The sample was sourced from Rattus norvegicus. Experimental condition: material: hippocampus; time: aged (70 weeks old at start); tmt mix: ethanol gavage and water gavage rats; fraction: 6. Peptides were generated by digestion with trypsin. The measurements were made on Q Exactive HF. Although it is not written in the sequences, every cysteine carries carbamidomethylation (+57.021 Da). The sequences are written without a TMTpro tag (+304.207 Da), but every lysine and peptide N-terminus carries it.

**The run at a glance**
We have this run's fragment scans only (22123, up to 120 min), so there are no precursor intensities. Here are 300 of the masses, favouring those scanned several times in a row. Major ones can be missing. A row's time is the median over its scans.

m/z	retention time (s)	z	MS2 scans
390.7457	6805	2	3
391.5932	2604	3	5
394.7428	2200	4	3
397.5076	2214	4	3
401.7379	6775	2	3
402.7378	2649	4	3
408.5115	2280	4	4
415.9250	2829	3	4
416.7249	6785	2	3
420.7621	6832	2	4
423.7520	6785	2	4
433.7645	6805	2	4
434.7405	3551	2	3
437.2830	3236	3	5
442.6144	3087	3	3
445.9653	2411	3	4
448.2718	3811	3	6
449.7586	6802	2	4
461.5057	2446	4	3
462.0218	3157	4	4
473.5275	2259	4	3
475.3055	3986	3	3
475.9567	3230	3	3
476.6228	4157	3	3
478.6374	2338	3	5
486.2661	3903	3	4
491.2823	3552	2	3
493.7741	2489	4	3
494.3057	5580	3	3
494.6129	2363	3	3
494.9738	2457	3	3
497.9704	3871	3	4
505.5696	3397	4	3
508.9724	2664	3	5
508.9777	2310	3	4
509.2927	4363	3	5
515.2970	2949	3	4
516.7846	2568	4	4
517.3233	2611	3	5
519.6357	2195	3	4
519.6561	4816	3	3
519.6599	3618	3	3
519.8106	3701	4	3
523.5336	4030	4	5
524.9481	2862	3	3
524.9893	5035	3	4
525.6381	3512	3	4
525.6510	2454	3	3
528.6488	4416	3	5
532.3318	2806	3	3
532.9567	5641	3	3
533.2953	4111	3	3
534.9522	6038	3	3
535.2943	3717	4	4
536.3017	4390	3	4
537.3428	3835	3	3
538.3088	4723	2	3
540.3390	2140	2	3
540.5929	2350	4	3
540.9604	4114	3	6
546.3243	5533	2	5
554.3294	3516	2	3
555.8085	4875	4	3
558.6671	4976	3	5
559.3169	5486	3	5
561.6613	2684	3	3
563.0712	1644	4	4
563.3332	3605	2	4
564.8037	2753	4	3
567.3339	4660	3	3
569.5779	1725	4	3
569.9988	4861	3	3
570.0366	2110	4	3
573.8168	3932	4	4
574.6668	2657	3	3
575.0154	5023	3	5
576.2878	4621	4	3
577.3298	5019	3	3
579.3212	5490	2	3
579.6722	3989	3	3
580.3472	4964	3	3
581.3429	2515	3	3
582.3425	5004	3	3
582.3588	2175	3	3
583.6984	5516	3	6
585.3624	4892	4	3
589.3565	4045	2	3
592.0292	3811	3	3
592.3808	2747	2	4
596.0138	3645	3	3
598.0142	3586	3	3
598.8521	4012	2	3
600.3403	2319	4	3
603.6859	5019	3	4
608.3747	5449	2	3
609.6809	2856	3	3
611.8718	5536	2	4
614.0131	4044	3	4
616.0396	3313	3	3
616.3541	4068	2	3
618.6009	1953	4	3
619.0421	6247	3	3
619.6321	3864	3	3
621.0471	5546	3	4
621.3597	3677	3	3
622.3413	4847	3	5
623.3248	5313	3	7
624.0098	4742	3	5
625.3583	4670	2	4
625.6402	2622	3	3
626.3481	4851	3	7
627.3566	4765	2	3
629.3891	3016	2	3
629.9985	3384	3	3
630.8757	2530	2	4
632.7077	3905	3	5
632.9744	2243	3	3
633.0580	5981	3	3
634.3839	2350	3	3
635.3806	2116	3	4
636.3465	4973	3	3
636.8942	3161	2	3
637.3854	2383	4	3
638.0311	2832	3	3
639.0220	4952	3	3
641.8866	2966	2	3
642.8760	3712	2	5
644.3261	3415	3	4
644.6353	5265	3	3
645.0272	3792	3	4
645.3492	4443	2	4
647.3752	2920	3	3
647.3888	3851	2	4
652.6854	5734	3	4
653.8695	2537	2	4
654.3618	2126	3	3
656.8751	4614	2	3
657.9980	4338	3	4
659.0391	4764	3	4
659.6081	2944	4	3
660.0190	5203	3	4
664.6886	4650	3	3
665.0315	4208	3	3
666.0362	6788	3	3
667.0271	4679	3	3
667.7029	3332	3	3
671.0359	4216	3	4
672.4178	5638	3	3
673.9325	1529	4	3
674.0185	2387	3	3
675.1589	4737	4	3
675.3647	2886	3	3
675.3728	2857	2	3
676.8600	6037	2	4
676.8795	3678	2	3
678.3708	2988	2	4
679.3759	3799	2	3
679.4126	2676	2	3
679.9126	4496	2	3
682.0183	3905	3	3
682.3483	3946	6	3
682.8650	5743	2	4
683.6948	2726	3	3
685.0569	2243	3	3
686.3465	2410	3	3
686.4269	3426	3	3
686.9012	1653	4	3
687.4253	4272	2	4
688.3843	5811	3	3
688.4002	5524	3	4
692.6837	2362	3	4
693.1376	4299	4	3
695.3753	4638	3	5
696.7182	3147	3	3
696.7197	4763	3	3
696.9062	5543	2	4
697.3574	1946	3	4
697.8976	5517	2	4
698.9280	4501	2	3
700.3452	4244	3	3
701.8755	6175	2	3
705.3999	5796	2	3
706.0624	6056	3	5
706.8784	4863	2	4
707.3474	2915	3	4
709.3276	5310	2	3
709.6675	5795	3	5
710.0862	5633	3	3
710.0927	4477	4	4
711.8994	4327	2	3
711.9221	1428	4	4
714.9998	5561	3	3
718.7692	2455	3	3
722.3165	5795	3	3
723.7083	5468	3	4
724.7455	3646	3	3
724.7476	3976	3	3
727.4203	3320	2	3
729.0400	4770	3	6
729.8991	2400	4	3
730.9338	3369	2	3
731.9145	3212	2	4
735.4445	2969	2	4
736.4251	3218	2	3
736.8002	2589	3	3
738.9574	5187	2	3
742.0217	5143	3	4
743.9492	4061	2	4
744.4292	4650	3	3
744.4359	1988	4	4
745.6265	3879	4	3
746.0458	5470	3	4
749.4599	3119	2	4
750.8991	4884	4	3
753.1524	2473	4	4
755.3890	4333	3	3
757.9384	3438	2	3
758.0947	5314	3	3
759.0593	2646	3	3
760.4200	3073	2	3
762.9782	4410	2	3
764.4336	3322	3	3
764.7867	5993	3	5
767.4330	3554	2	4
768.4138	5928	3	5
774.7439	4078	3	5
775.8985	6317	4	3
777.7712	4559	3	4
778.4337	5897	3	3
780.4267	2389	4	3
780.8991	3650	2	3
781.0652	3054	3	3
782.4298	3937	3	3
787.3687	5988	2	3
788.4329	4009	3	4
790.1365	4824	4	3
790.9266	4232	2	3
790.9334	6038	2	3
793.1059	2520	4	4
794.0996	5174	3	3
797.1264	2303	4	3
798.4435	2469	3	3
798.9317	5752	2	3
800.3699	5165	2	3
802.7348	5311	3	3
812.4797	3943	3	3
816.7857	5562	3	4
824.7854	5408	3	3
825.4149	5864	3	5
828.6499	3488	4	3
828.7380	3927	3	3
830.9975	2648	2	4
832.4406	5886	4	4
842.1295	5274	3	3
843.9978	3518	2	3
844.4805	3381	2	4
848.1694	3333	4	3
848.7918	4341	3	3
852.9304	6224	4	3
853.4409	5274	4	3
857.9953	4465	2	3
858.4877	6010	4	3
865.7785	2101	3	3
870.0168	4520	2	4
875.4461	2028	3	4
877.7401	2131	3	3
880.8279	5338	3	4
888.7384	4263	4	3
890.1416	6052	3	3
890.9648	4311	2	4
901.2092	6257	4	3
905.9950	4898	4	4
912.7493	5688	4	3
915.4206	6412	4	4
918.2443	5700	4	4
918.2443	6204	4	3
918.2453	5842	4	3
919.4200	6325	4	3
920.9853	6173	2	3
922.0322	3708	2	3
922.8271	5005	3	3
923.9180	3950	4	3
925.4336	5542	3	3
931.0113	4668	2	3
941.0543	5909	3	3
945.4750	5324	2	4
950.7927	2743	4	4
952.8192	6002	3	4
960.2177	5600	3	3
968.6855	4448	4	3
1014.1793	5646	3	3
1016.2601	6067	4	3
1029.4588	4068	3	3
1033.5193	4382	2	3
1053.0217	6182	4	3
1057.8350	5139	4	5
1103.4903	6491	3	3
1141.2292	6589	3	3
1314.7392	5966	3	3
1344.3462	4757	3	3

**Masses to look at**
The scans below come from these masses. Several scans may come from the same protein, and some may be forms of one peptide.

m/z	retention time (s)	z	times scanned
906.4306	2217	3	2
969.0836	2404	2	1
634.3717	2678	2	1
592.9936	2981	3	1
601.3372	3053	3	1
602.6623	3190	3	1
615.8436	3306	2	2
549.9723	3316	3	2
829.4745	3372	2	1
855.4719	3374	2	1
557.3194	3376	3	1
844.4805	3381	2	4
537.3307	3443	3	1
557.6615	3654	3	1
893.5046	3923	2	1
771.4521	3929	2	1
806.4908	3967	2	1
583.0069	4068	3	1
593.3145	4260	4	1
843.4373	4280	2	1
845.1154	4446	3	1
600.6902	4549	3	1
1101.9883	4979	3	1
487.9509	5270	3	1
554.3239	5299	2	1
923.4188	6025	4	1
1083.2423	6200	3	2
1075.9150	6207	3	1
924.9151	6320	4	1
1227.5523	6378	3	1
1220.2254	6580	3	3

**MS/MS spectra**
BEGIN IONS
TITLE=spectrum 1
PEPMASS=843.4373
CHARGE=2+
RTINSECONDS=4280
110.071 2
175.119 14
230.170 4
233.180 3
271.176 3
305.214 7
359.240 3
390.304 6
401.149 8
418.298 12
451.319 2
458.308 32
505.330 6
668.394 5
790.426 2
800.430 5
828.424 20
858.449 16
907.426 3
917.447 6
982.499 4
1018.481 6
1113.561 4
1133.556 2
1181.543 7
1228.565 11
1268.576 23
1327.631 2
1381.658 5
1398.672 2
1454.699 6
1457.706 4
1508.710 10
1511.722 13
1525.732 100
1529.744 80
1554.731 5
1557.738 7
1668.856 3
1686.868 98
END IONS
Top hit: LSYCPGMDVALR (confidence 99%)
Fragment assignments: y1 (175.119) | y2-NH3 (271.176) | whole tag (305.214) | y3 (359.240) | a1 (390.304) | int(PGMD) (401.149) | b1 (418.298) | y4 (458.308) | b2 (505.330) | b3 (668.394) | a4 (800.430) | b4 (828.424) | y8 (858.449) | b6 (982.499) | y9 (1018.481) | y10 (1181.543) | b8 (1228.565) | y11 (1268.576) | b9 (1327.631) | b10 (1398.672)

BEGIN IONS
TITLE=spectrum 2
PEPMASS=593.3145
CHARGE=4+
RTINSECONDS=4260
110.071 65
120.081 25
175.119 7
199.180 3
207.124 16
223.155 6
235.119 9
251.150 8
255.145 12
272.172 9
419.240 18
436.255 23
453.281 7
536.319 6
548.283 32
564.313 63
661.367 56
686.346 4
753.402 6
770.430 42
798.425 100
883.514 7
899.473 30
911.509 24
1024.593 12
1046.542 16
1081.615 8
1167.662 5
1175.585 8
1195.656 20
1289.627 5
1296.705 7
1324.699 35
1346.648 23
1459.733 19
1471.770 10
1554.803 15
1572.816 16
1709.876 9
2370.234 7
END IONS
Top hit: MQPHLLGNEFTHLEFPR (confidence 99%)
Fragment assignments: immonium H (110.071) | immonium F (120.081) | y1 (175.119) | int(PH-CO) (207.124) | int(HL-CO) (223.155) | int(PH) (235.119) | int(HL) (251.150) | y2-NH3 (255.145) | y2 (272.172) | y3 (419.240) | b1 (436.255) | a2 (536.319) | y4 (548.283) | b2 (564.313) | b3 (661.367) | a4 (770.430) | b4 (798.425) | a5 (883.514) | y7 (899.473) | b5 (911.509) | b6 (1024.593) | y8 (1046.542) | b7 (1081.615) | a8 (1167.662) | y9 (1175.585) | b8 (1195.656) | y10 (1289.627) | a9 (1296.705) | b9 (1324.699) | y11 (1346.648) | y12 (1459.733) | b10 (1471.770) | b11-H2O (1554.803) | b11 (1572.816) | b12 (1709.876) | p (2370.234)

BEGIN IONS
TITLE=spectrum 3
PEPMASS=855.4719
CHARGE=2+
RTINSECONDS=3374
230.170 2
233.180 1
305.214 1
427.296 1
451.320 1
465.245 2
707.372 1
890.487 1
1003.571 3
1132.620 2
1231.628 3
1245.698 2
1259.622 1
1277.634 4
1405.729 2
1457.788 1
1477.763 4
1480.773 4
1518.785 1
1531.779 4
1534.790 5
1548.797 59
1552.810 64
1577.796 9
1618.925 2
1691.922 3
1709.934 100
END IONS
Top hit: no confident match

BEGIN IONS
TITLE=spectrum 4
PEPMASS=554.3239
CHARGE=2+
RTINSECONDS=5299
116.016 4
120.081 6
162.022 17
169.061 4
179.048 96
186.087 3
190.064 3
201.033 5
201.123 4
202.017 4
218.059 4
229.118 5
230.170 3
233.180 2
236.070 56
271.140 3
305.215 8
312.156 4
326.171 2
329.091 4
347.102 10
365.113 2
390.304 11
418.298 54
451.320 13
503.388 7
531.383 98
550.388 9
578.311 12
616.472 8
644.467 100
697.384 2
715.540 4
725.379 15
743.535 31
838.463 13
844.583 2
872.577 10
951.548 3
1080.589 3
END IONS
Top hit: LIIVEGC (confidence 99%)
Fragment assignments: y1 (179.048) | int(VE-CO) (201.123) | y2-H2O (218.059) | int(VE) (229.118) | y2 (236.070) | whole tag (305.215) | y3-H2O (347.102) | y3 (365.113) | a1 (390.304) | b1 (418.298) | a2 (503.388) | b2 (531.383) | a3 (616.472) | b3 (644.467) | a4 (715.540) | b4 (743.535) | a5 (844.583) | b5 (872.577)

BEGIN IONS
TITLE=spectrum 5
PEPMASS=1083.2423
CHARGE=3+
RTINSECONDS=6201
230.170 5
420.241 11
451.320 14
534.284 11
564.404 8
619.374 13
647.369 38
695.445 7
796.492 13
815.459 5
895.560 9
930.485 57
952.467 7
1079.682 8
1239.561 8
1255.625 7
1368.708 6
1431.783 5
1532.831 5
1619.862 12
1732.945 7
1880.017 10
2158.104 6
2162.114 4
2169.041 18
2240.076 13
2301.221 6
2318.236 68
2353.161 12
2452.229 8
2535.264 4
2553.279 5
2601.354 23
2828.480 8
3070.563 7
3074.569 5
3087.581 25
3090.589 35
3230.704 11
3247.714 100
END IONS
Top hit: DGGIPADPNNIFLSTGASDAIVTMLK and a sodium ion in place of a proton (+21.982 Da), position not fixed by the fragments (confidence 90%)
Fragment assignments: b1 (420.241) | y1 (451.320) | b3 (534.284) | y2 (564.404) | a4 (619.374) | b4 (647.369) | y3 (695.445) | y4 (796.492) | b6 (815.459) | y5 (895.560) | b7 (930.485) | y7 (1079.682) | b10 (1255.625) | b11 (1368.708) | y11 (1431.783) | y12 (1532.831) | y13 (1619.862) | y14 (1732.945) | y15 (1880.017) | b19 (2169.041) | b20 (2240.076) | y19-NH3 (2301.221) | y19 (2318.236) | b21 (2353.161) | b22 (2452.229) | b23-H2O (2535.264) | b23 (2553.279) | y22 (2601.354) | y25 (2828.480) | p (3247.714)

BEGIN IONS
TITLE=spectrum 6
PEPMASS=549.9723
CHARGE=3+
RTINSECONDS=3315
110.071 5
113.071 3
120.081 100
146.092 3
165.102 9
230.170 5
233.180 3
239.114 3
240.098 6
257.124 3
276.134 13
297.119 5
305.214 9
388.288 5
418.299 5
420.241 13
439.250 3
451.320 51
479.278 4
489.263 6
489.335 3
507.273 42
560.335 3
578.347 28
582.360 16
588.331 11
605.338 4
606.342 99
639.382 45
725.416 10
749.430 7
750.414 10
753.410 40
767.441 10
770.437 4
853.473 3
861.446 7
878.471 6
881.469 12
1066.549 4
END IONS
Top hit: N(+0.98)SVFQQGMK (confidence 99%)
Fragment assignments: immonium F (120.081) | int(QQ) (257.124) | int(FQ) (276.134) | whole tag (305.214) | b1 (420.241) | y1 (451.320) | a2 (479.278) | b2-H2O (489.263) | b2 (507.273) | a3 (578.347) | y2 (582.360) | b3-H2O (588.331) | b3 (606.342) | y3 (639.382) | a4 (725.416) | y4-H2O (749.430) | y4-NH3 (750.414) | b4 (753.410) | y4 (767.441) | a5 (853.473) | y5-NH3 (878.471) | b5 (881.469) | b7 (1066.549)

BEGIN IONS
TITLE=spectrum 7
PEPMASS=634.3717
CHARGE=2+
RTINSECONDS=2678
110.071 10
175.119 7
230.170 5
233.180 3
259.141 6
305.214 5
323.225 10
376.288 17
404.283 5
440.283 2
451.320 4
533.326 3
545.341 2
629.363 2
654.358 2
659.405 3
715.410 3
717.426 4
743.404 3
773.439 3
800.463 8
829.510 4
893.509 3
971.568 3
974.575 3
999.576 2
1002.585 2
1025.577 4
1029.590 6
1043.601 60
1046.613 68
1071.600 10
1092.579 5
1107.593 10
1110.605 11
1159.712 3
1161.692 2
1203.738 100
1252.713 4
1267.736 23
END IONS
Top hit: VM(+15.99)ATIGVTR (confidence 90%)
Fragment assignments: y1 (175.119) | y2-NH3 (259.141) | whole tag (305.214) | a1 (376.288) | b1 (404.283) | y5 (545.341) | y6-NH3 (629.363) | b4-CH4SO (659.405) | y7 (717.426) | y8-CH4SO (800.463) | b6-CH4SO (829.510) | b6 (893.509) | b7-H2O (974.575) | p (1267.736)

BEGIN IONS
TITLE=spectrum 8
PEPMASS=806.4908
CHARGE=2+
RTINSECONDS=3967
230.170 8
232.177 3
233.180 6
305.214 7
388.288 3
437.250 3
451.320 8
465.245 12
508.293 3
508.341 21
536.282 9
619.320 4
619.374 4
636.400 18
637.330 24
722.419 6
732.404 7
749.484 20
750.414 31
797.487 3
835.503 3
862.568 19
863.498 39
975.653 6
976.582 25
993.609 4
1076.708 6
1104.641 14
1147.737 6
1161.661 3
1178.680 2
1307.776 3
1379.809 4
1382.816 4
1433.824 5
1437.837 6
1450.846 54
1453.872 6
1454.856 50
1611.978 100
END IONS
Top hit: CATILLQGK (confidence 99%)
Fragment assignments: whole tag (305.214) | a1 (437.250) | y1 (451.320) | b1 (465.245) | a2 (508.293) | y2 (508.341) | b2 (536.282) | b3-H2O (619.320) | y3-NH3 (619.374) | y3 (636.400) | b3 (637.330) | a4 (722.419) | b4-H2O (732.404) | y4 (749.484) | b4 (750.414) | p-H2O 2+ (797.487) | a5 (835.503) | y5 (862.568) | b5 (863.498) | y6 (975.653) | b6 (976.582) | y7 (1076.708) | b7 (1104.641) | y8 (1147.737) | b8 (1161.661) | p (1611.978)

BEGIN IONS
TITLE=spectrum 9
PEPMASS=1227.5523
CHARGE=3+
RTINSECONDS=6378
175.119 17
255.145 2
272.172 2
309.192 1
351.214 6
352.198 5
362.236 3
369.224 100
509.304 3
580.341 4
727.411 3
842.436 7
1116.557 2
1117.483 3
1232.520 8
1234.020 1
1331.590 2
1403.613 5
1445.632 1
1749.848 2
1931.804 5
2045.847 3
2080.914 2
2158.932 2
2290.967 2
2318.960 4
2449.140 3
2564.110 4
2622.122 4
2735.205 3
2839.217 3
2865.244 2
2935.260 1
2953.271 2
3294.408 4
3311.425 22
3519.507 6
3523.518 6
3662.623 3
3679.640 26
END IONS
Top hit: GFAFDCDDVNFTTDNLCFVGLMSMIDPPR, carrying a sodium ion in place of a proton (+21.982 Da) at an undetermined site (confidence 90%)
Fragment assignments: y1 (175.119) | y2-NH3 (255.145) | y2 (272.172) | y3-H2O (351.214) | y3-NH3 (352.198) | b1 (362.236) | y3 (369.224) | b2 (509.304) | b3 (580.341) | b4 (727.411) | b5 (842.436) | y10 (1116.557) | b8 (1232.520) | b9 (1331.590) | b10 (1445.632) | y15 (1749.848) | b14 (1931.804) | b15 (2045.847) | b16 (2158.932) | a17 (2290.967) | b17 (2318.960) | y21 (2449.140) | b20 (2622.122) | b21 (2735.205) | y24 (2839.217) | b23-H2O (2935.260) | b23 (2953.271) | b26-H2O (3294.408)

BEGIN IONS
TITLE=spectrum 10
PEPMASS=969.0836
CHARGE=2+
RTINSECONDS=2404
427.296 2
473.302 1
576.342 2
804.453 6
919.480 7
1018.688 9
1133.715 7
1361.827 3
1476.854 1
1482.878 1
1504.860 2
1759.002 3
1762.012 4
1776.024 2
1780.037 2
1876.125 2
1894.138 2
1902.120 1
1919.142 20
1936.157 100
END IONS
Top hit: no confident match

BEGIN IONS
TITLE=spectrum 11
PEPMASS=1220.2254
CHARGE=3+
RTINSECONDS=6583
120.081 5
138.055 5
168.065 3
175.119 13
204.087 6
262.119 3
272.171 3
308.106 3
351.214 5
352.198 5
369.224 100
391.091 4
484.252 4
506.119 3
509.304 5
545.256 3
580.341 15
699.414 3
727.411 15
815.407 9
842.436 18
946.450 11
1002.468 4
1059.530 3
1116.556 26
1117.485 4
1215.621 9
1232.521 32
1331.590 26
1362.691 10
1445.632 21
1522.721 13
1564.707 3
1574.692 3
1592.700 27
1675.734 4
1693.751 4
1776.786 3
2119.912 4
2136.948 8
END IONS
Compared with scan 9, the neutral mass is about 21.98 Da lighter. Shared peaks include scan 9's b5, b8, b9, b10, y1, y2, y3 and y10. Moved by the same mass: scan 9's b16 to 2136.948.
Top hit: GFAFDCDDVNFTTDNLCFVGLMSMIDPPR (confidence 99%)
Fragment assignments: immonium F (120.081) | y1 (175.119) | int(NF) (262.119) | y2 (272.171) | int(CF) (308.106) | y3-H2O (351.214) | y3-NH3 (352.198) | y3 (369.224) | int(DCD) (391.091) | y4 (484.252) | int(DCDD) (506.119) | b2 (509.304) | b3 (580.341) | a4 (699.414) | b4 (727.411) | y7 (815.407) | b5 (842.436) | y8 (946.450) | b6 (1002.468) | y9 (1059.530) | y10 (1116.556) | b7 (1117.485) | y11 (1215.621) | b8 (1232.521) | b9 (1331.590) | y12 (1362.691) | b10 (1445.632) | y13 (1522.721) | a11 (1564.707) | b11-H2O (1574.692) | b11 (1592.700) | b12-H2O (1675.734) | b12 (1693.751) | b13-H2O (1776.786) | b16-NH3 (2119.912) | b16 (2136.948)

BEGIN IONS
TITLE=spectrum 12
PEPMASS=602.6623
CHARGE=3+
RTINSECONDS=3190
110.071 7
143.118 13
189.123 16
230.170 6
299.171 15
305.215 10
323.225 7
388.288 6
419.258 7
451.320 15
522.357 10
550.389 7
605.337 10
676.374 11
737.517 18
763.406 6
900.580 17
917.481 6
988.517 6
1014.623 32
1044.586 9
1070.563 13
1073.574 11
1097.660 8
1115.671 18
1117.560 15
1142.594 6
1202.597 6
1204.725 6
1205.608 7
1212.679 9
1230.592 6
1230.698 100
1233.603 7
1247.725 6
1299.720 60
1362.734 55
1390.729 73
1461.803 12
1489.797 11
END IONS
Top hit: KYNTDCVQGL (confidence 99%)
Fragment assignments: y2 (189.123) | y3-H2O (299.171) | whole tag (305.215) | b1 (737.517) | b2 (900.580) | b3 (1014.623) | b4-H2O (1097.660) | b4 (1115.671) | b5-H2O (1212.679) | b5 (1230.698) | a6 (1362.734) | b6 (1390.729) | a7 (1461.803) | b7 (1489.797)

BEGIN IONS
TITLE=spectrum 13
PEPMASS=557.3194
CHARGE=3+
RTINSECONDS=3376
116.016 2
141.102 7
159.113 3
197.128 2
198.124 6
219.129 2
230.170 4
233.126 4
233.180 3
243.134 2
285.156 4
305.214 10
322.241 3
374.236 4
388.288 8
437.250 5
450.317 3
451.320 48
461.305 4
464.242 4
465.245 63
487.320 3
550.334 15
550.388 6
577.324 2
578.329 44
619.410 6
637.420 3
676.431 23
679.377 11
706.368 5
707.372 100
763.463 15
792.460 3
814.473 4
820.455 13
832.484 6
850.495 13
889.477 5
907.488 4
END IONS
Top hit: CIELSSGS(-18.01)VK (confidence 80%); alternatively CIELSS(-18.01)GSVK (confidence 10%)
Same sequence; the site is what is uncertain.
Fragment assignments under the best match: int(IE) (243.134) | whole tag (305.214) | a1 (437.250) | y1 (451.320) | b1 (465.245) | a2 (550.334) | y2 (550.388) | b2 (578.329) | y3 (619.410) | y4 (676.431) | a3 (679.377) | b3 (707.372) | y5 (763.463) | a4 (792.460) | b4 (820.455) | y6-H2O (832.484) | y6 (850.495) | b5-H2O (889.477) | b5 (907.488)

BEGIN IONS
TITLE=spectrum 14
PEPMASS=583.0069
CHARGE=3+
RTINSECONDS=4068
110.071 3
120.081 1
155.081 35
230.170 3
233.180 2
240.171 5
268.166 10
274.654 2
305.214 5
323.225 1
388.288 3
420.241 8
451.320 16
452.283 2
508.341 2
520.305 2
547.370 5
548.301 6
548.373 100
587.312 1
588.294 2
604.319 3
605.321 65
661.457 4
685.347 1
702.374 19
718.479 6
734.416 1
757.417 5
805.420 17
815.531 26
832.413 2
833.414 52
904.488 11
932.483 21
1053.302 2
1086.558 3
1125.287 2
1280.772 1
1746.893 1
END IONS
Top hit: DQGPMVPGLPK (confidence 99%)
Fragment assignments: int(GP) (155.081) | int(PGL) (268.166) | whole tag (305.214) | b1 (420.241) | y1 (451.320) | a2 (520.305) | b2 (548.301) | y2 (548.373) | b3-H2O (587.312) | b3-NH3 (588.294) | b3 (605.321) | y3 (661.457) | b4-NH3 (685.347) | b4 (702.374) | y4 (718.479) | a5 (805.420) | y5 (815.531) | b5 (833.414) | a6 (904.488) | b6 (932.483) | b8 (1086.558)

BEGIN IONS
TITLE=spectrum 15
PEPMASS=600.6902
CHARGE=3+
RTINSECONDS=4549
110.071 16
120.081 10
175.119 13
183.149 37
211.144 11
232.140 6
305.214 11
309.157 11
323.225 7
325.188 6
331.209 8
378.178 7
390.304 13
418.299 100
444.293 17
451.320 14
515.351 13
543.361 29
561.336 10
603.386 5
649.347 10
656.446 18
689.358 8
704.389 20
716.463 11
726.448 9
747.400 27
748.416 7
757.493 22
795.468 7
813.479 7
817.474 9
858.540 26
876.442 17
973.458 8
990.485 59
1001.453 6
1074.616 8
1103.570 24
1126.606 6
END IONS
Top hit: IPPNSETTLVLVGR (confidence 99%)
Fragment assignments: y1 (175.119) | y2 (232.140) | whole tag (305.214) | int(PPN) (309.157) | y3 (331.209) | a1 (390.304) | b1 (418.299) | y4 (444.293) | b2 (515.351) | y5 (543.361) | y6 (656.446) | b4 (726.448) | y7 (757.493) | b5-H2O (795.468) | b5 (813.479) | y8 (858.540) | y10 (1074.616) | b8-H2O (1126.606)

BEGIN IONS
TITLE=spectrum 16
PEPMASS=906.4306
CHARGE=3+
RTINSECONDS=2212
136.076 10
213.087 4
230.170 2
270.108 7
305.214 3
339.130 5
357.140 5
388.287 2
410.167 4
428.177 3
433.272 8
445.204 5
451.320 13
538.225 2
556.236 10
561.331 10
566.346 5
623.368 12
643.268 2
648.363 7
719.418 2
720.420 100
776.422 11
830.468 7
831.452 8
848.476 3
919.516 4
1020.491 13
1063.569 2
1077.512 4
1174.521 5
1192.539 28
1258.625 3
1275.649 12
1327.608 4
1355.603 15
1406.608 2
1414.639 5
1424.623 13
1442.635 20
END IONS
Top hit: QQSQEDGDYSPN(+0.98)GSAQPGDK (confidence 95%)
Fragment assignments: immonium Y (136.076) | int(PN(+0.98)) (213.087) | int(PN(+0.98)G) (270.108) | whole tag (305.214) | int(SPN(+0.98)G) (357.140) | int(PN(+0.98)GSA) (428.177) | b1 (433.272) | y1 (451.320) | int(PN(+0.98)GSAQ) (556.236) | b2 (561.331) | y2 (566.346) | y3 (623.368) | b3 (648.363) | y4 (720.420) | b4 (776.422) | y5-H2O (830.468) | y5-NH3 (831.452) | y5 (848.476) | y6 (919.516) | b6 (1020.491) | y8 (1063.569) | b7 (1077.512) | b8-H2O (1174.521) | b8 (1192.539) | y10-NH3 (1258.625) | y10 (1275.649) | a9 (1327.608) | b9 (1355.603) | a10 (1414.639) | b10-H2O (1424.623) | b10 (1442.635)

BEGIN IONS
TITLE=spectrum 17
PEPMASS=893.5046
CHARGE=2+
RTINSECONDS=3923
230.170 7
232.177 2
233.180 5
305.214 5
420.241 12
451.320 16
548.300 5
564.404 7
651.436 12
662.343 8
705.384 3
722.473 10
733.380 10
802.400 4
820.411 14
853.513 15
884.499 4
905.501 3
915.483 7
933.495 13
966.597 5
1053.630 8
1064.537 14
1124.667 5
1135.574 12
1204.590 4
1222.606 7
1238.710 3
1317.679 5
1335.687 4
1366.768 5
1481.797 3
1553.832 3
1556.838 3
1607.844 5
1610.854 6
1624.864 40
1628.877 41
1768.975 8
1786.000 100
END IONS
Top hit: DQNASIMASLK (confidence 99%)
Fragment assignments: whole tag (305.214) | b1 (420.241) | y1 (451.320) | b2 (548.300) | y2 (564.404) | y3 (651.436) | b3 (662.343) | a4 (705.384) | y4 (722.473) | b4 (733.380) | b5-H2O (802.400) | b5 (820.411) | y5 (853.513) | p-H2O 2+ (884.499) | a6 (905.501) | b6-H2O (915.483) | b6 (933.495) | y6 (966.597) | y7 (1053.630) | b7 (1064.537) | y8 (1124.667) | b8 (1135.574) | b9-H2O (1204.590) | b9 (1222.606) | y9 (1238.710) | b10-H2O (1317.679) | b10 (1335.687) | y10 (1366.768) | p (1786.000)

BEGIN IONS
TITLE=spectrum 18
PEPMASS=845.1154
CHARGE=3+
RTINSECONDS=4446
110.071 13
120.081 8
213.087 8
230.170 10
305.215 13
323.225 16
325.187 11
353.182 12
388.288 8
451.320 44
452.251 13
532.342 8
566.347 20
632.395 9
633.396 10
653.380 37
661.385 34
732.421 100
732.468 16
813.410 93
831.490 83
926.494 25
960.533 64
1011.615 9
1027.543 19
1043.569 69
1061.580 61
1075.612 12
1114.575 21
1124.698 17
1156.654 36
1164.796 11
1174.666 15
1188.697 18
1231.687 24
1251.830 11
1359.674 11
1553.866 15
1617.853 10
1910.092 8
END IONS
Top hit: NLEAVETLGSTSTICSDK (confidence 99%)
Fragment assignments: whole tag (305.215) | y1 (451.320) | b2 (532.342) | y2 (566.347) | a3 (633.396) | y3 (653.380) | b3 (661.385) | b4 (732.421) | y4 (813.410) | b5 (831.490) | y5 (926.494) | b6 (960.533) | y6 (1027.543) | b7-H2O (1043.569) | b7 (1061.580) | y7 (1114.575) | b8-H2O (1156.654) | b8 (1174.666) | b9 (1231.687) | y10 (1359.674)

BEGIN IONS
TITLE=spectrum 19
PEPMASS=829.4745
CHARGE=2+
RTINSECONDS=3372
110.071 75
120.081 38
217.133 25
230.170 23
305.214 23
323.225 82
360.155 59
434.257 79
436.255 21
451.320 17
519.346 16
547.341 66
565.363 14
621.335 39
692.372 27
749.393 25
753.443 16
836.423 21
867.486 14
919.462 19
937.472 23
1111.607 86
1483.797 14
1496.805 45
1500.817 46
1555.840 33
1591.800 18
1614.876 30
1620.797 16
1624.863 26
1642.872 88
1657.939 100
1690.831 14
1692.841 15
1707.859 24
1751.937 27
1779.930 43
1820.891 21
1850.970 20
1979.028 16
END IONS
Top hit: EIPFNSTNK (confidence 99%)
Fragment assignments: immonium F (120.081) | whole tag (305.214) | b1 (434.257) | y1 (451.320) | a2 (519.346) | b2 (547.341) | y2 (565.363) | y4 (753.443) | y5 (867.486) | y7 (1111.607) | p (1657.939)

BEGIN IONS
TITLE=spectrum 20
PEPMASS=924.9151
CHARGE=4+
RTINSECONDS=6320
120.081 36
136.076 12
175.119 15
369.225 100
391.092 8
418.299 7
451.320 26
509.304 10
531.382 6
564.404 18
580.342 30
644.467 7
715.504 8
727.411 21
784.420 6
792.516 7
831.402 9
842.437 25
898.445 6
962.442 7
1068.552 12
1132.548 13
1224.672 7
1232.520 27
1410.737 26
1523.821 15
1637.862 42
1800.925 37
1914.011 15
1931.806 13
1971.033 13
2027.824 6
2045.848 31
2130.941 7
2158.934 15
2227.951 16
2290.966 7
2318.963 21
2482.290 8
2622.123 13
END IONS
Against scan 9, the neutral mass is about 16.00 Da heavier. The peaks in common include that scan's b8, b14, b15, b16, b17, b20, y1 and y3. Moved by the same mass: that scan's y10 to 1132.548.
Top hit: GFAFDCDDVNFTTDNLCFVGLMSM(+15.99)IDPPR and a sodium ion in place of a proton (+21.982 Da), position not fixed by the fragments (confidence 85%)
Fragment assignments: immonium F (120.081) | y1 (175.119) | y3 (369.225) | int(DCD) (391.092) | b2 (509.304) | b3 (580.342) | b4 (727.411) | y7 (831.402) | b5 (842.437) | y8-CH4SO (898.445) | y8 (962.442) | y10-CH4SO (1068.552) | y10 (1132.548) | b8 (1232.520) | b14 (1931.806) | b15-H2O (2027.824) | b15 (2045.848) | a16 (2130.941) | b16 (2158.934) | a17 (2290.966) | b17 (2318.963) | b20 (2622.123)

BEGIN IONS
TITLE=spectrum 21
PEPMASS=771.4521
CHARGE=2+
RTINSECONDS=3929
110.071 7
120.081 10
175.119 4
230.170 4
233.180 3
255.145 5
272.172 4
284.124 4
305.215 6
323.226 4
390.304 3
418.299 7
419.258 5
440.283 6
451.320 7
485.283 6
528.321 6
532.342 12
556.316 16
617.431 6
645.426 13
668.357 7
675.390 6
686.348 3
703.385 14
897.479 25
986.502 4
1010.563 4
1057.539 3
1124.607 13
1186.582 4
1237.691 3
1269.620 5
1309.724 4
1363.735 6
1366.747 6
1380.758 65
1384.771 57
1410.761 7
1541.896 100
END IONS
Top hit: LNIPVSQ(+0.98)VNPR (confidence 95%)
Fragment assignments: y1 (175.119) | y2-NH3 (255.145) | y2 (272.172) | whole tag (305.215) | a1 (390.304) | b1 (418.299) | y4 (485.283) | b2 (532.342) | a3 (617.431) | b3 (645.426) | y8 (897.479) | y9 (1010.563) | y10 (1124.607) | p (1541.896)

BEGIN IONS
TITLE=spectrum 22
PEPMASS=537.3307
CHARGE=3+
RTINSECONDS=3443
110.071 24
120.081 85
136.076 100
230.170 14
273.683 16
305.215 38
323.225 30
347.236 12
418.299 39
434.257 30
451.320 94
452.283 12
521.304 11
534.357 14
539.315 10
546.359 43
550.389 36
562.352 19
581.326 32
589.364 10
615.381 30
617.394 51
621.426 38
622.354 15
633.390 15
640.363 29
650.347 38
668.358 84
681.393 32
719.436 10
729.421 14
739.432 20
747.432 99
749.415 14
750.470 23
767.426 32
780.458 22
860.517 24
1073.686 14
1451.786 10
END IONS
Top hit: LQSNIEAVK (confidence 99%)
Fragment assignments: whole tag (305.215) | b1 (418.299) | y1 (451.320) | b2 (546.359) | y2 (550.389) | b3-H2O (615.381) | y3 (621.426) | b3 (633.390) | a4 (719.436) | b4-H2O (729.421) | b4 (747.432) | y4 (750.470) | b5 (860.517)

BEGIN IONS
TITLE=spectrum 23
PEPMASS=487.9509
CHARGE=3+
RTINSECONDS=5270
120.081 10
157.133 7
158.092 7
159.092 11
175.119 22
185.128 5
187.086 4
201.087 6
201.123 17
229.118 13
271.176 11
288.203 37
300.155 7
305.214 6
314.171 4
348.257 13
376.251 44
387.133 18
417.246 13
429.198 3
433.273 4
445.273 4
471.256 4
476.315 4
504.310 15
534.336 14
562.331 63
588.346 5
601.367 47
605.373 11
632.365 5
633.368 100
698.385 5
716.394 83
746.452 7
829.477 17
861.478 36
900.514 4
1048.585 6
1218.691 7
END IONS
Top hit: AWALDIAELR (confidence 99%)
Fragment assignments: int(AL-CO) (157.133) | y1-NH3 (158.092) | immonium W (159.092) | y1 (175.119) | int(AL) (185.128) | int(AE) (201.087) | int(LD-CO) (201.123) | int(LD) (229.118) | y2-NH3 (271.176) | y2 (288.203) | int(ALD) (300.155) | whole tag (305.214) | int(IAE) (314.171) | a1 (348.257) | b1 (376.251) | y3 (417.246) | int(DIAE) (429.198) | y4-NH3 (471.256) | a2 (534.336) | b2 (562.331) | y5 (601.367) | a3 (605.373) | b3 (633.368) | y6-H2O (698.385) | y6 (716.394) | b4 (746.452) | y7 (829.477) | b5 (861.478) | y8 (900.514)

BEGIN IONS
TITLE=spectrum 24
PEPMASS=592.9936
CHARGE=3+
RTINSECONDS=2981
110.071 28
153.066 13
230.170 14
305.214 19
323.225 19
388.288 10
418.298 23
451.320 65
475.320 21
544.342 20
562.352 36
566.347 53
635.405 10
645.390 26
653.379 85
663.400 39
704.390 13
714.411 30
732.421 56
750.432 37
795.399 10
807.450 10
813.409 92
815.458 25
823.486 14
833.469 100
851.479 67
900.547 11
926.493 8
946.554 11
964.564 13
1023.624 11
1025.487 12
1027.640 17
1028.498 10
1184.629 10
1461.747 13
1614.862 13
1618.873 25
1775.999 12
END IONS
Relative to scan 18, the neutral mass is about 756.37 Da lighter. Shared peaks include scan 18's y1, y2, y3, y4 and y5. Shifted by that mass: that scan's b8 to 418.298 (b1 here), b9 to 475.320 (b2 here).
Top hit: LGSTSTICSDK (confidence 99%)
Fragment assignments: whole tag (305.214) | b1 (418.298) | y1 (451.320) | b2 (475.320) | b3-H2O (544.342) | b3 (562.352) | y2 (566.347) | a4 (635.405) | b4-H2O (645.390) | y3 (653.379) | b4 (663.400) | b5-H2O (732.421) | b5 (750.432) | y4-H2O (795.399) | y4 (813.409) | a6 (823.486) | b6-H2O (833.469) | b6 (851.479) | y5 (926.493) | b7-H2O (946.554) | b7 (964.564)

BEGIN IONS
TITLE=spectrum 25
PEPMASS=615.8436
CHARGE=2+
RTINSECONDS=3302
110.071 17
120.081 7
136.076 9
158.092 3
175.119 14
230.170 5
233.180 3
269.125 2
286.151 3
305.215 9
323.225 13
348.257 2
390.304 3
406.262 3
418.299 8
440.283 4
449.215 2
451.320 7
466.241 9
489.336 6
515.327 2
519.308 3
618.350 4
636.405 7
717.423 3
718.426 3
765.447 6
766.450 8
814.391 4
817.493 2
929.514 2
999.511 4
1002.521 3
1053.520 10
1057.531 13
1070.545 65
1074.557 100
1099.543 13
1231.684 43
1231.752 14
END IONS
Top hit: LAFEYQR (confidence 99%)
Fragment assignments: immonium F (120.081) | immonium Y (136.076) | y1-NH3 (158.092) | y1 (175.119) | y2-NH3 (286.151) | whole tag (305.215) | a1 (390.304) | b1 (418.299) | y3-NH3 (449.215) | y3 (466.241) | b2 (489.336) | b3 (636.405) | b4 (765.447)

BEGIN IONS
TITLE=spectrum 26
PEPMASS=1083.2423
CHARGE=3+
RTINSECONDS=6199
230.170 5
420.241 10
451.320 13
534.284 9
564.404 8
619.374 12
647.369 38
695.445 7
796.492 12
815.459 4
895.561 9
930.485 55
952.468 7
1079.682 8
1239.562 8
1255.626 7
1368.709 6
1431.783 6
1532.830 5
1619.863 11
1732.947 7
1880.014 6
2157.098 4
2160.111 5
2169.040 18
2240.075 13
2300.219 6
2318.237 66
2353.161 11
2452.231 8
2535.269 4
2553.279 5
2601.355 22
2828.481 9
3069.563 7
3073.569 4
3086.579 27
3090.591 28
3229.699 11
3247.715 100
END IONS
Same precursor as scan 5 and at about the same time. Shared peaks include scan 5's y11, y12, y13, y14, y15, y19, y22 and y25.
Top hit: DGGIPADPNNIFLSTGASDAIVTMLK + a sodium ion in place of a proton (+21.982 Da) (site open) (confidence 90%)
Fragment assignments: b1 (420.241) | y1 (451.320) | b3 (534.284) | y2 (564.404) | a4 (619.374) | b4 (647.369) | y3 (695.445) | y4 (796.492) | b6 (815.459) | y5 (895.561) | b7 (930.485) | y7 (1079.682) | b10 (1255.626) | b11 (1368.709) | y11 (1431.783) | y12 (1532.830) | y13 (1619.863) | y14 (1732.947) | y15 (1880.014) | b19 (2169.040) | b20 (2240.075) | y19-H2O (2300.219) | y19 (2318.237) | b21 (2353.161) | b22 (2452.231) | b23-H2O (2535.269) | b23 (2553.279) | y22 (2601.355) | y25 (2828.481) | p (3247.715)

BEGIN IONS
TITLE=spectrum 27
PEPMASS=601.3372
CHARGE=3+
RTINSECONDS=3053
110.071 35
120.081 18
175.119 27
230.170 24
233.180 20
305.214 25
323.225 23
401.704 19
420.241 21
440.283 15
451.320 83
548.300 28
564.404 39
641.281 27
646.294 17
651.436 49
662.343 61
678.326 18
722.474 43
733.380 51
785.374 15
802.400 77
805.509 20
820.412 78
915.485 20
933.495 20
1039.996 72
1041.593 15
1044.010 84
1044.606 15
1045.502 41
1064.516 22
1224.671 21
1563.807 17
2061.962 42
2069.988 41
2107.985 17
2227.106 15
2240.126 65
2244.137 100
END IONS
Compared with scan 17, the neutral mass is about 16.00 Da heavier. Recurring here: that scan's b3, b4, b5, b6, y1, y2, y3 and y4.
Top hit: DQNASIM(+15.99)ASLK (confidence 99%)
Fragment assignments: whole tag (305.214) | b1 (420.241) | y1 (451.320) | b2 (548.300) | y2 (564.404) | y3 (651.436) | b3 (662.343) | y4 (722.474) | b4 (733.380) | b5-H2O (802.400) | y5-CH4SO (805.509) | b5 (820.412) | b6-H2O (915.485) | b6 (933.495)

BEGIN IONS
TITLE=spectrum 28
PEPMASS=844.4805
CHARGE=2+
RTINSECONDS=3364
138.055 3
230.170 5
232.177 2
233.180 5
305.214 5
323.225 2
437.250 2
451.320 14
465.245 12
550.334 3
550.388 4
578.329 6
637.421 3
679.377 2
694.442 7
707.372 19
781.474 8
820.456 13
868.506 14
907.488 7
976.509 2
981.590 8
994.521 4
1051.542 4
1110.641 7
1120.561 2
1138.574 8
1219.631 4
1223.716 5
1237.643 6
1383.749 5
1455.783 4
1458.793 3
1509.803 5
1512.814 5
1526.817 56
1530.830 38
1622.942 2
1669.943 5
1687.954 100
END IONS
Top hit: CIELSSGSVK (confidence 99%)
Fragment assignments: whole tag (305.214) | a1 (437.250) | y1 (451.320) | b1 (465.245) | a2 (550.334) | y2 (550.388) | b2 (578.329) | y3 (637.421) | a3 (679.377) | y4 (694.442) | b3 (707.372) | y5 (781.474) | b4 (820.456) | y6 (868.506) | b5 (907.488) | b6-H2O (976.509) | y7 (981.590) | b6 (994.521) | b7 (1051.542) | y8 (1110.641) | b8-H2O (1120.561) | b8 (1138.574) | b9-H2O (1219.631) | y9 (1223.716) | b9 (1237.643) | p (1687.954)

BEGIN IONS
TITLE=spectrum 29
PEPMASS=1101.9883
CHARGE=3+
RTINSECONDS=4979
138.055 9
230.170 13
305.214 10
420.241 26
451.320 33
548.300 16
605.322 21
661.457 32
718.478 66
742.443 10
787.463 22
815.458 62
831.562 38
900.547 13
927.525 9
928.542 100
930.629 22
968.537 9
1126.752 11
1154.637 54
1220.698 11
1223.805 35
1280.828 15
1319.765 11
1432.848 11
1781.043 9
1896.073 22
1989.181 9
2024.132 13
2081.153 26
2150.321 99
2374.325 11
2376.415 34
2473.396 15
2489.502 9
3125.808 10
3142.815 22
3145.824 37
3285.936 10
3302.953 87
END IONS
Top hit: DQGPILPEPPKN(+0.98)QGPPVVLGPIK (confidence 95%)
Fragment assignments: whole tag (305.214) | b1 (420.241) | y1 (451.320) | b2 (548.300) | b3 (605.322) | y3 (661.457) | y4 (718.478) | int(PPKN(+0.98)) (742.443) | a5 (787.463) | b5 (815.458) | y5 (831.562) | a6 (900.547) | int(PPKN(+0.98)QG) (927.525) | b6 (928.542) | y6 (930.629) | int(PEPPKN(+0.98)) (968.537) | y8 (1126.752) | b8 (1154.637) | y9 (1223.805) | y10 (1280.828) | b11 (1781.043) | b12 (1896.073) | b13 (2024.132) | b14 (2081.153) | y15 (2150.321) | b17 (2374.325) | y17 (2376.415) | b18 (2473.396) | y18 (2489.502)

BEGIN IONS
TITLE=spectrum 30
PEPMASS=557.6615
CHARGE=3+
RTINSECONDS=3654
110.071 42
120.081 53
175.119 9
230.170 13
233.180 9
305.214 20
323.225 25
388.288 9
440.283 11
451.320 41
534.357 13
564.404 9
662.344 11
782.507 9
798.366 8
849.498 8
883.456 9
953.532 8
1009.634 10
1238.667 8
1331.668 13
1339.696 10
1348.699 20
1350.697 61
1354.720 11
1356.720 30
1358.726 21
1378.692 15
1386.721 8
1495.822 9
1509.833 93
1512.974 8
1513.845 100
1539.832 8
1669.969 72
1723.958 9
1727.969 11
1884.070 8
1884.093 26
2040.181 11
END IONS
Top hit: no confident match

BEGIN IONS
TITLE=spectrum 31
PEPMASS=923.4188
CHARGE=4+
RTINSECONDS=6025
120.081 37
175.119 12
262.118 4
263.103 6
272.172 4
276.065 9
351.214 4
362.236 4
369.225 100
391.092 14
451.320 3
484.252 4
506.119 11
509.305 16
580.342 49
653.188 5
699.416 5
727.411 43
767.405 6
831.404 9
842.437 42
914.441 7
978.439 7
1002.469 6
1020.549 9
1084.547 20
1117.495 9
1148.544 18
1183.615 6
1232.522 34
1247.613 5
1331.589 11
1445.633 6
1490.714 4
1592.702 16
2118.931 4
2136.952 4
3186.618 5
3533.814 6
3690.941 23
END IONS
Compared with scan 20, this peptide measures about 5.99 Da lighter. The peaks in common include scan 20's b2, b3, b4, b5, b8, y1, y3 and y7.
Top hit: GFAFDCDDVNFTTDNLCFVGLM(+15.99)SM(+15.99)IDPPR (confidence 99%)
Fragment assignments: immonium F (120.081) | y1 (175.119) | int(NF) (262.118) | int(FD) (263.103) | y2 (272.172) | int(DC) (276.065) | y3-H2O (351.214) | b1 (362.236) | y3 (369.225) | int(DCD) (391.092) | y4 (484.252) | int(DCDD) (506.119) | b2 (509.305) | b3 (580.342) | a4 (699.416) | b4 (727.411) | y7-CH4SO (767.405) | y7 (831.404) | b5 (842.437) | y8-CH4SO (914.441) | y8 (978.439) | b6 (1002.469) | y10-CH4SO (1084.547) | b7 (1117.495) | y10 (1148.544) | y11-CH4SO (1183.615) | b8 (1232.522) | y11 (1247.613) | b9 (1331.589) | b10 (1445.633) | y13-CH4SO (1490.714) | b11 (1592.702) | b16-H2O (2118.931) | b16 (2136.952)

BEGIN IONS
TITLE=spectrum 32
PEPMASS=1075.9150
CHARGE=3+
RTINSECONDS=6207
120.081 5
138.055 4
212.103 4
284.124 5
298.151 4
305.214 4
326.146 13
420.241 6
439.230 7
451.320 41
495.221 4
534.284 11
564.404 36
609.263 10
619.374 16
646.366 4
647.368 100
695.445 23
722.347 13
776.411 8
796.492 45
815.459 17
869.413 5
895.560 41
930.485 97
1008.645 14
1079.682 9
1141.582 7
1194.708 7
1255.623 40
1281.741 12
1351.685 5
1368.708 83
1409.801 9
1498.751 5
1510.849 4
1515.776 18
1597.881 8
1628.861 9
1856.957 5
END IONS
Relative to scan 5, this peptide measures about 21.98 Da lighter. The peaks in common include that scan's b10, b11, y1, y2, y3, y4, y5 and y7. Moved by the same mass: scan 5's y11 to 1409.801, y12 to 1510.849, y13 to 1597.881.
Top hit: DGGIPADPNNIFLSTGASDAIVTMLK (confidence 99%)
Fragment assignments: immonium F (120.081) | int(PN) (212.103) | int(PAD) (284.124) | whole tag (305.214) | int(PNN) (326.146) | b1 (420.241) | int(PNNI) (439.230) | y1 (451.320) | int(PADPN) (495.221) | b3 (534.284) | y2 (564.404) | int(PADPNN) (609.263) | a4 (619.374) | b4 (647.368) | y3 (695.445) | y4 (796.492) | b6 (815.459) | y5 (895.560) | b7 (930.485) | y6 (1008.645) | y7 (1079.682) | b9 (1141.582) | y8 (1194.708) | b10 (1255.623) | y9 (1281.741) | b11-NH3 (1351.685) | b11 (1368.708) | y11 (1409.801) | b12-NH3 (1498.751) | y12 (1510.849) | b12 (1515.776) | y13 (1597.881) | b13 (1628.861)

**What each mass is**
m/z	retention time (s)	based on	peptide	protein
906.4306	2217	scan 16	QQSQEDGDYSPN(+0.98)GSAQPGDK	Dhtkd1
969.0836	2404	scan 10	unassigned	-
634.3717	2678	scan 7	VM(+15.99)ATIGVTR	Ppm1h (or a close relative)
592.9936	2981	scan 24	LGSTSTICSDK	Atp1a3 (or a close relative)
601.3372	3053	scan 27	DQNASIM(+15.99)ASLK	Map6
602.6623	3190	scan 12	KYNTDCVQGL	Atp1a3
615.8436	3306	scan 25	LAFEYQR	Dhtkd1
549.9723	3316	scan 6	N(+0.98)SVFQQGMK	Atp1a3 (or a close relative)
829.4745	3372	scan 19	EIPFNSTNK	Atp1a3 (or a close relative)
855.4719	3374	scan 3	unassigned	-
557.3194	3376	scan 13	CIELSSGS(-18.01)VK (site uncertain)	Atp1a3
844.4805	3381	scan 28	CIELSSGSVK	Atp1a3
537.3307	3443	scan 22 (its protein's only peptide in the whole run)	LQSNIEAVK	Myof (rests on one peptide)
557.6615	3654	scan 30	unassigned	-
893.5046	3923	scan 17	DQNASIMASLK	Map6
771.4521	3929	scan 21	LNIPVSQ(+0.98)VNPR	Atp1a3 (or a close relative)
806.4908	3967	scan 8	CATILLQGK	Atp1a3
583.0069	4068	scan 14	DQGPMVPGLPK	Map6
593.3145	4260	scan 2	MQPHLLGNEFTHLEFPR	Ppm1h
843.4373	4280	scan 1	LSYCPGMDVALR	Atp1a3
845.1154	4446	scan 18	NLEAVETLGSTSTICSDK	Atp1a3 (or a close relative)
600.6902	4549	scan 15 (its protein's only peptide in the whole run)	IPPNSETTLVLVGR	Slc4a1 (rests on one peptide)
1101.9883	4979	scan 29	DQGPILPEPPKN(+0.98)QGPPVVLGPIK	Map6
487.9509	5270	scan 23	AWALDIAELR	Gpt
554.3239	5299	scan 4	LIIVEGC	Atp1a3 (or a close relative)
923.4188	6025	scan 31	GFAFDCDDVNFTTDNLCFVGLM(+15.99)SM(+15.99)IDPPR	Atp1a3
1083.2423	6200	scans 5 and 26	DGGIPADPNNIFLSTGASDAIVTMLK and a sodium ion in place of a proton (+21.982 Da), position not fixed by the fragments	Gpt
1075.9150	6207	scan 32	DGGIPADPNNIFLSTGASDAIVTMLK	Gpt
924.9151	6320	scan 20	GFAFDCDDVNFTTDNLCFVGLMSM(+15.99)IDPPR plus a sodium ion in place of a proton (+21.982 Da), site not determined	Atp1a3
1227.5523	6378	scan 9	GFAFDCDDVNFTTDNLCFVGLMSMIDPPR plus a sodium ion in place of a proton (+21.982 Da), site not determined	Atp1a3
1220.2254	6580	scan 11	GFAFDCDDVNFTTDNLCFVGLMSMIDPPR	Atp1a3

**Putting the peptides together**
- Scans 1, 4, 6, 8, 9, 11, 12, 13, 18, 19, 20, 21, 24, 28 and 31: 11 peptides of Sodium/potassium-transporting ATPase subunit alpha-3 (Atp1a3, P06687). These scans cover residues 44-53, 350-367, 449-458, 469-477, 508-516, 558-586, 638-648, 689-695, 932-940 and 958-969 of its 1013 residues. 6 of the peptides could also come from a close relative.
- Scans 2 and 7: 2 peptides of Protein phosphatase 1H (Ppm1h, Q5M821). These scans cover residues 320-336 and 381-389 of its 513 residues. 1 of the peptides could also come from a close relative.
- Scans 5, 23, 26 and 32: 2 peptides of Alanine aminotransferase 1 (Gpt, P25409). These scans cover residues 144-169 and 213-222 of its 496 residues.
- Scans 14, 17, 27 and 29: 3 peptides of Microtubule-associated protein 6 (Map6, Q63560). These scans cover residues 657-667, 791-801 and 864-886 of its 952 residues.
- Scans 16 and 25: 2 peptides of 2-oxoadipate dehydrogenase complex component E1 (Dhtkd1, Q4KLP0). These scans cover residues 305-324 and 411-417 of its 920 residues.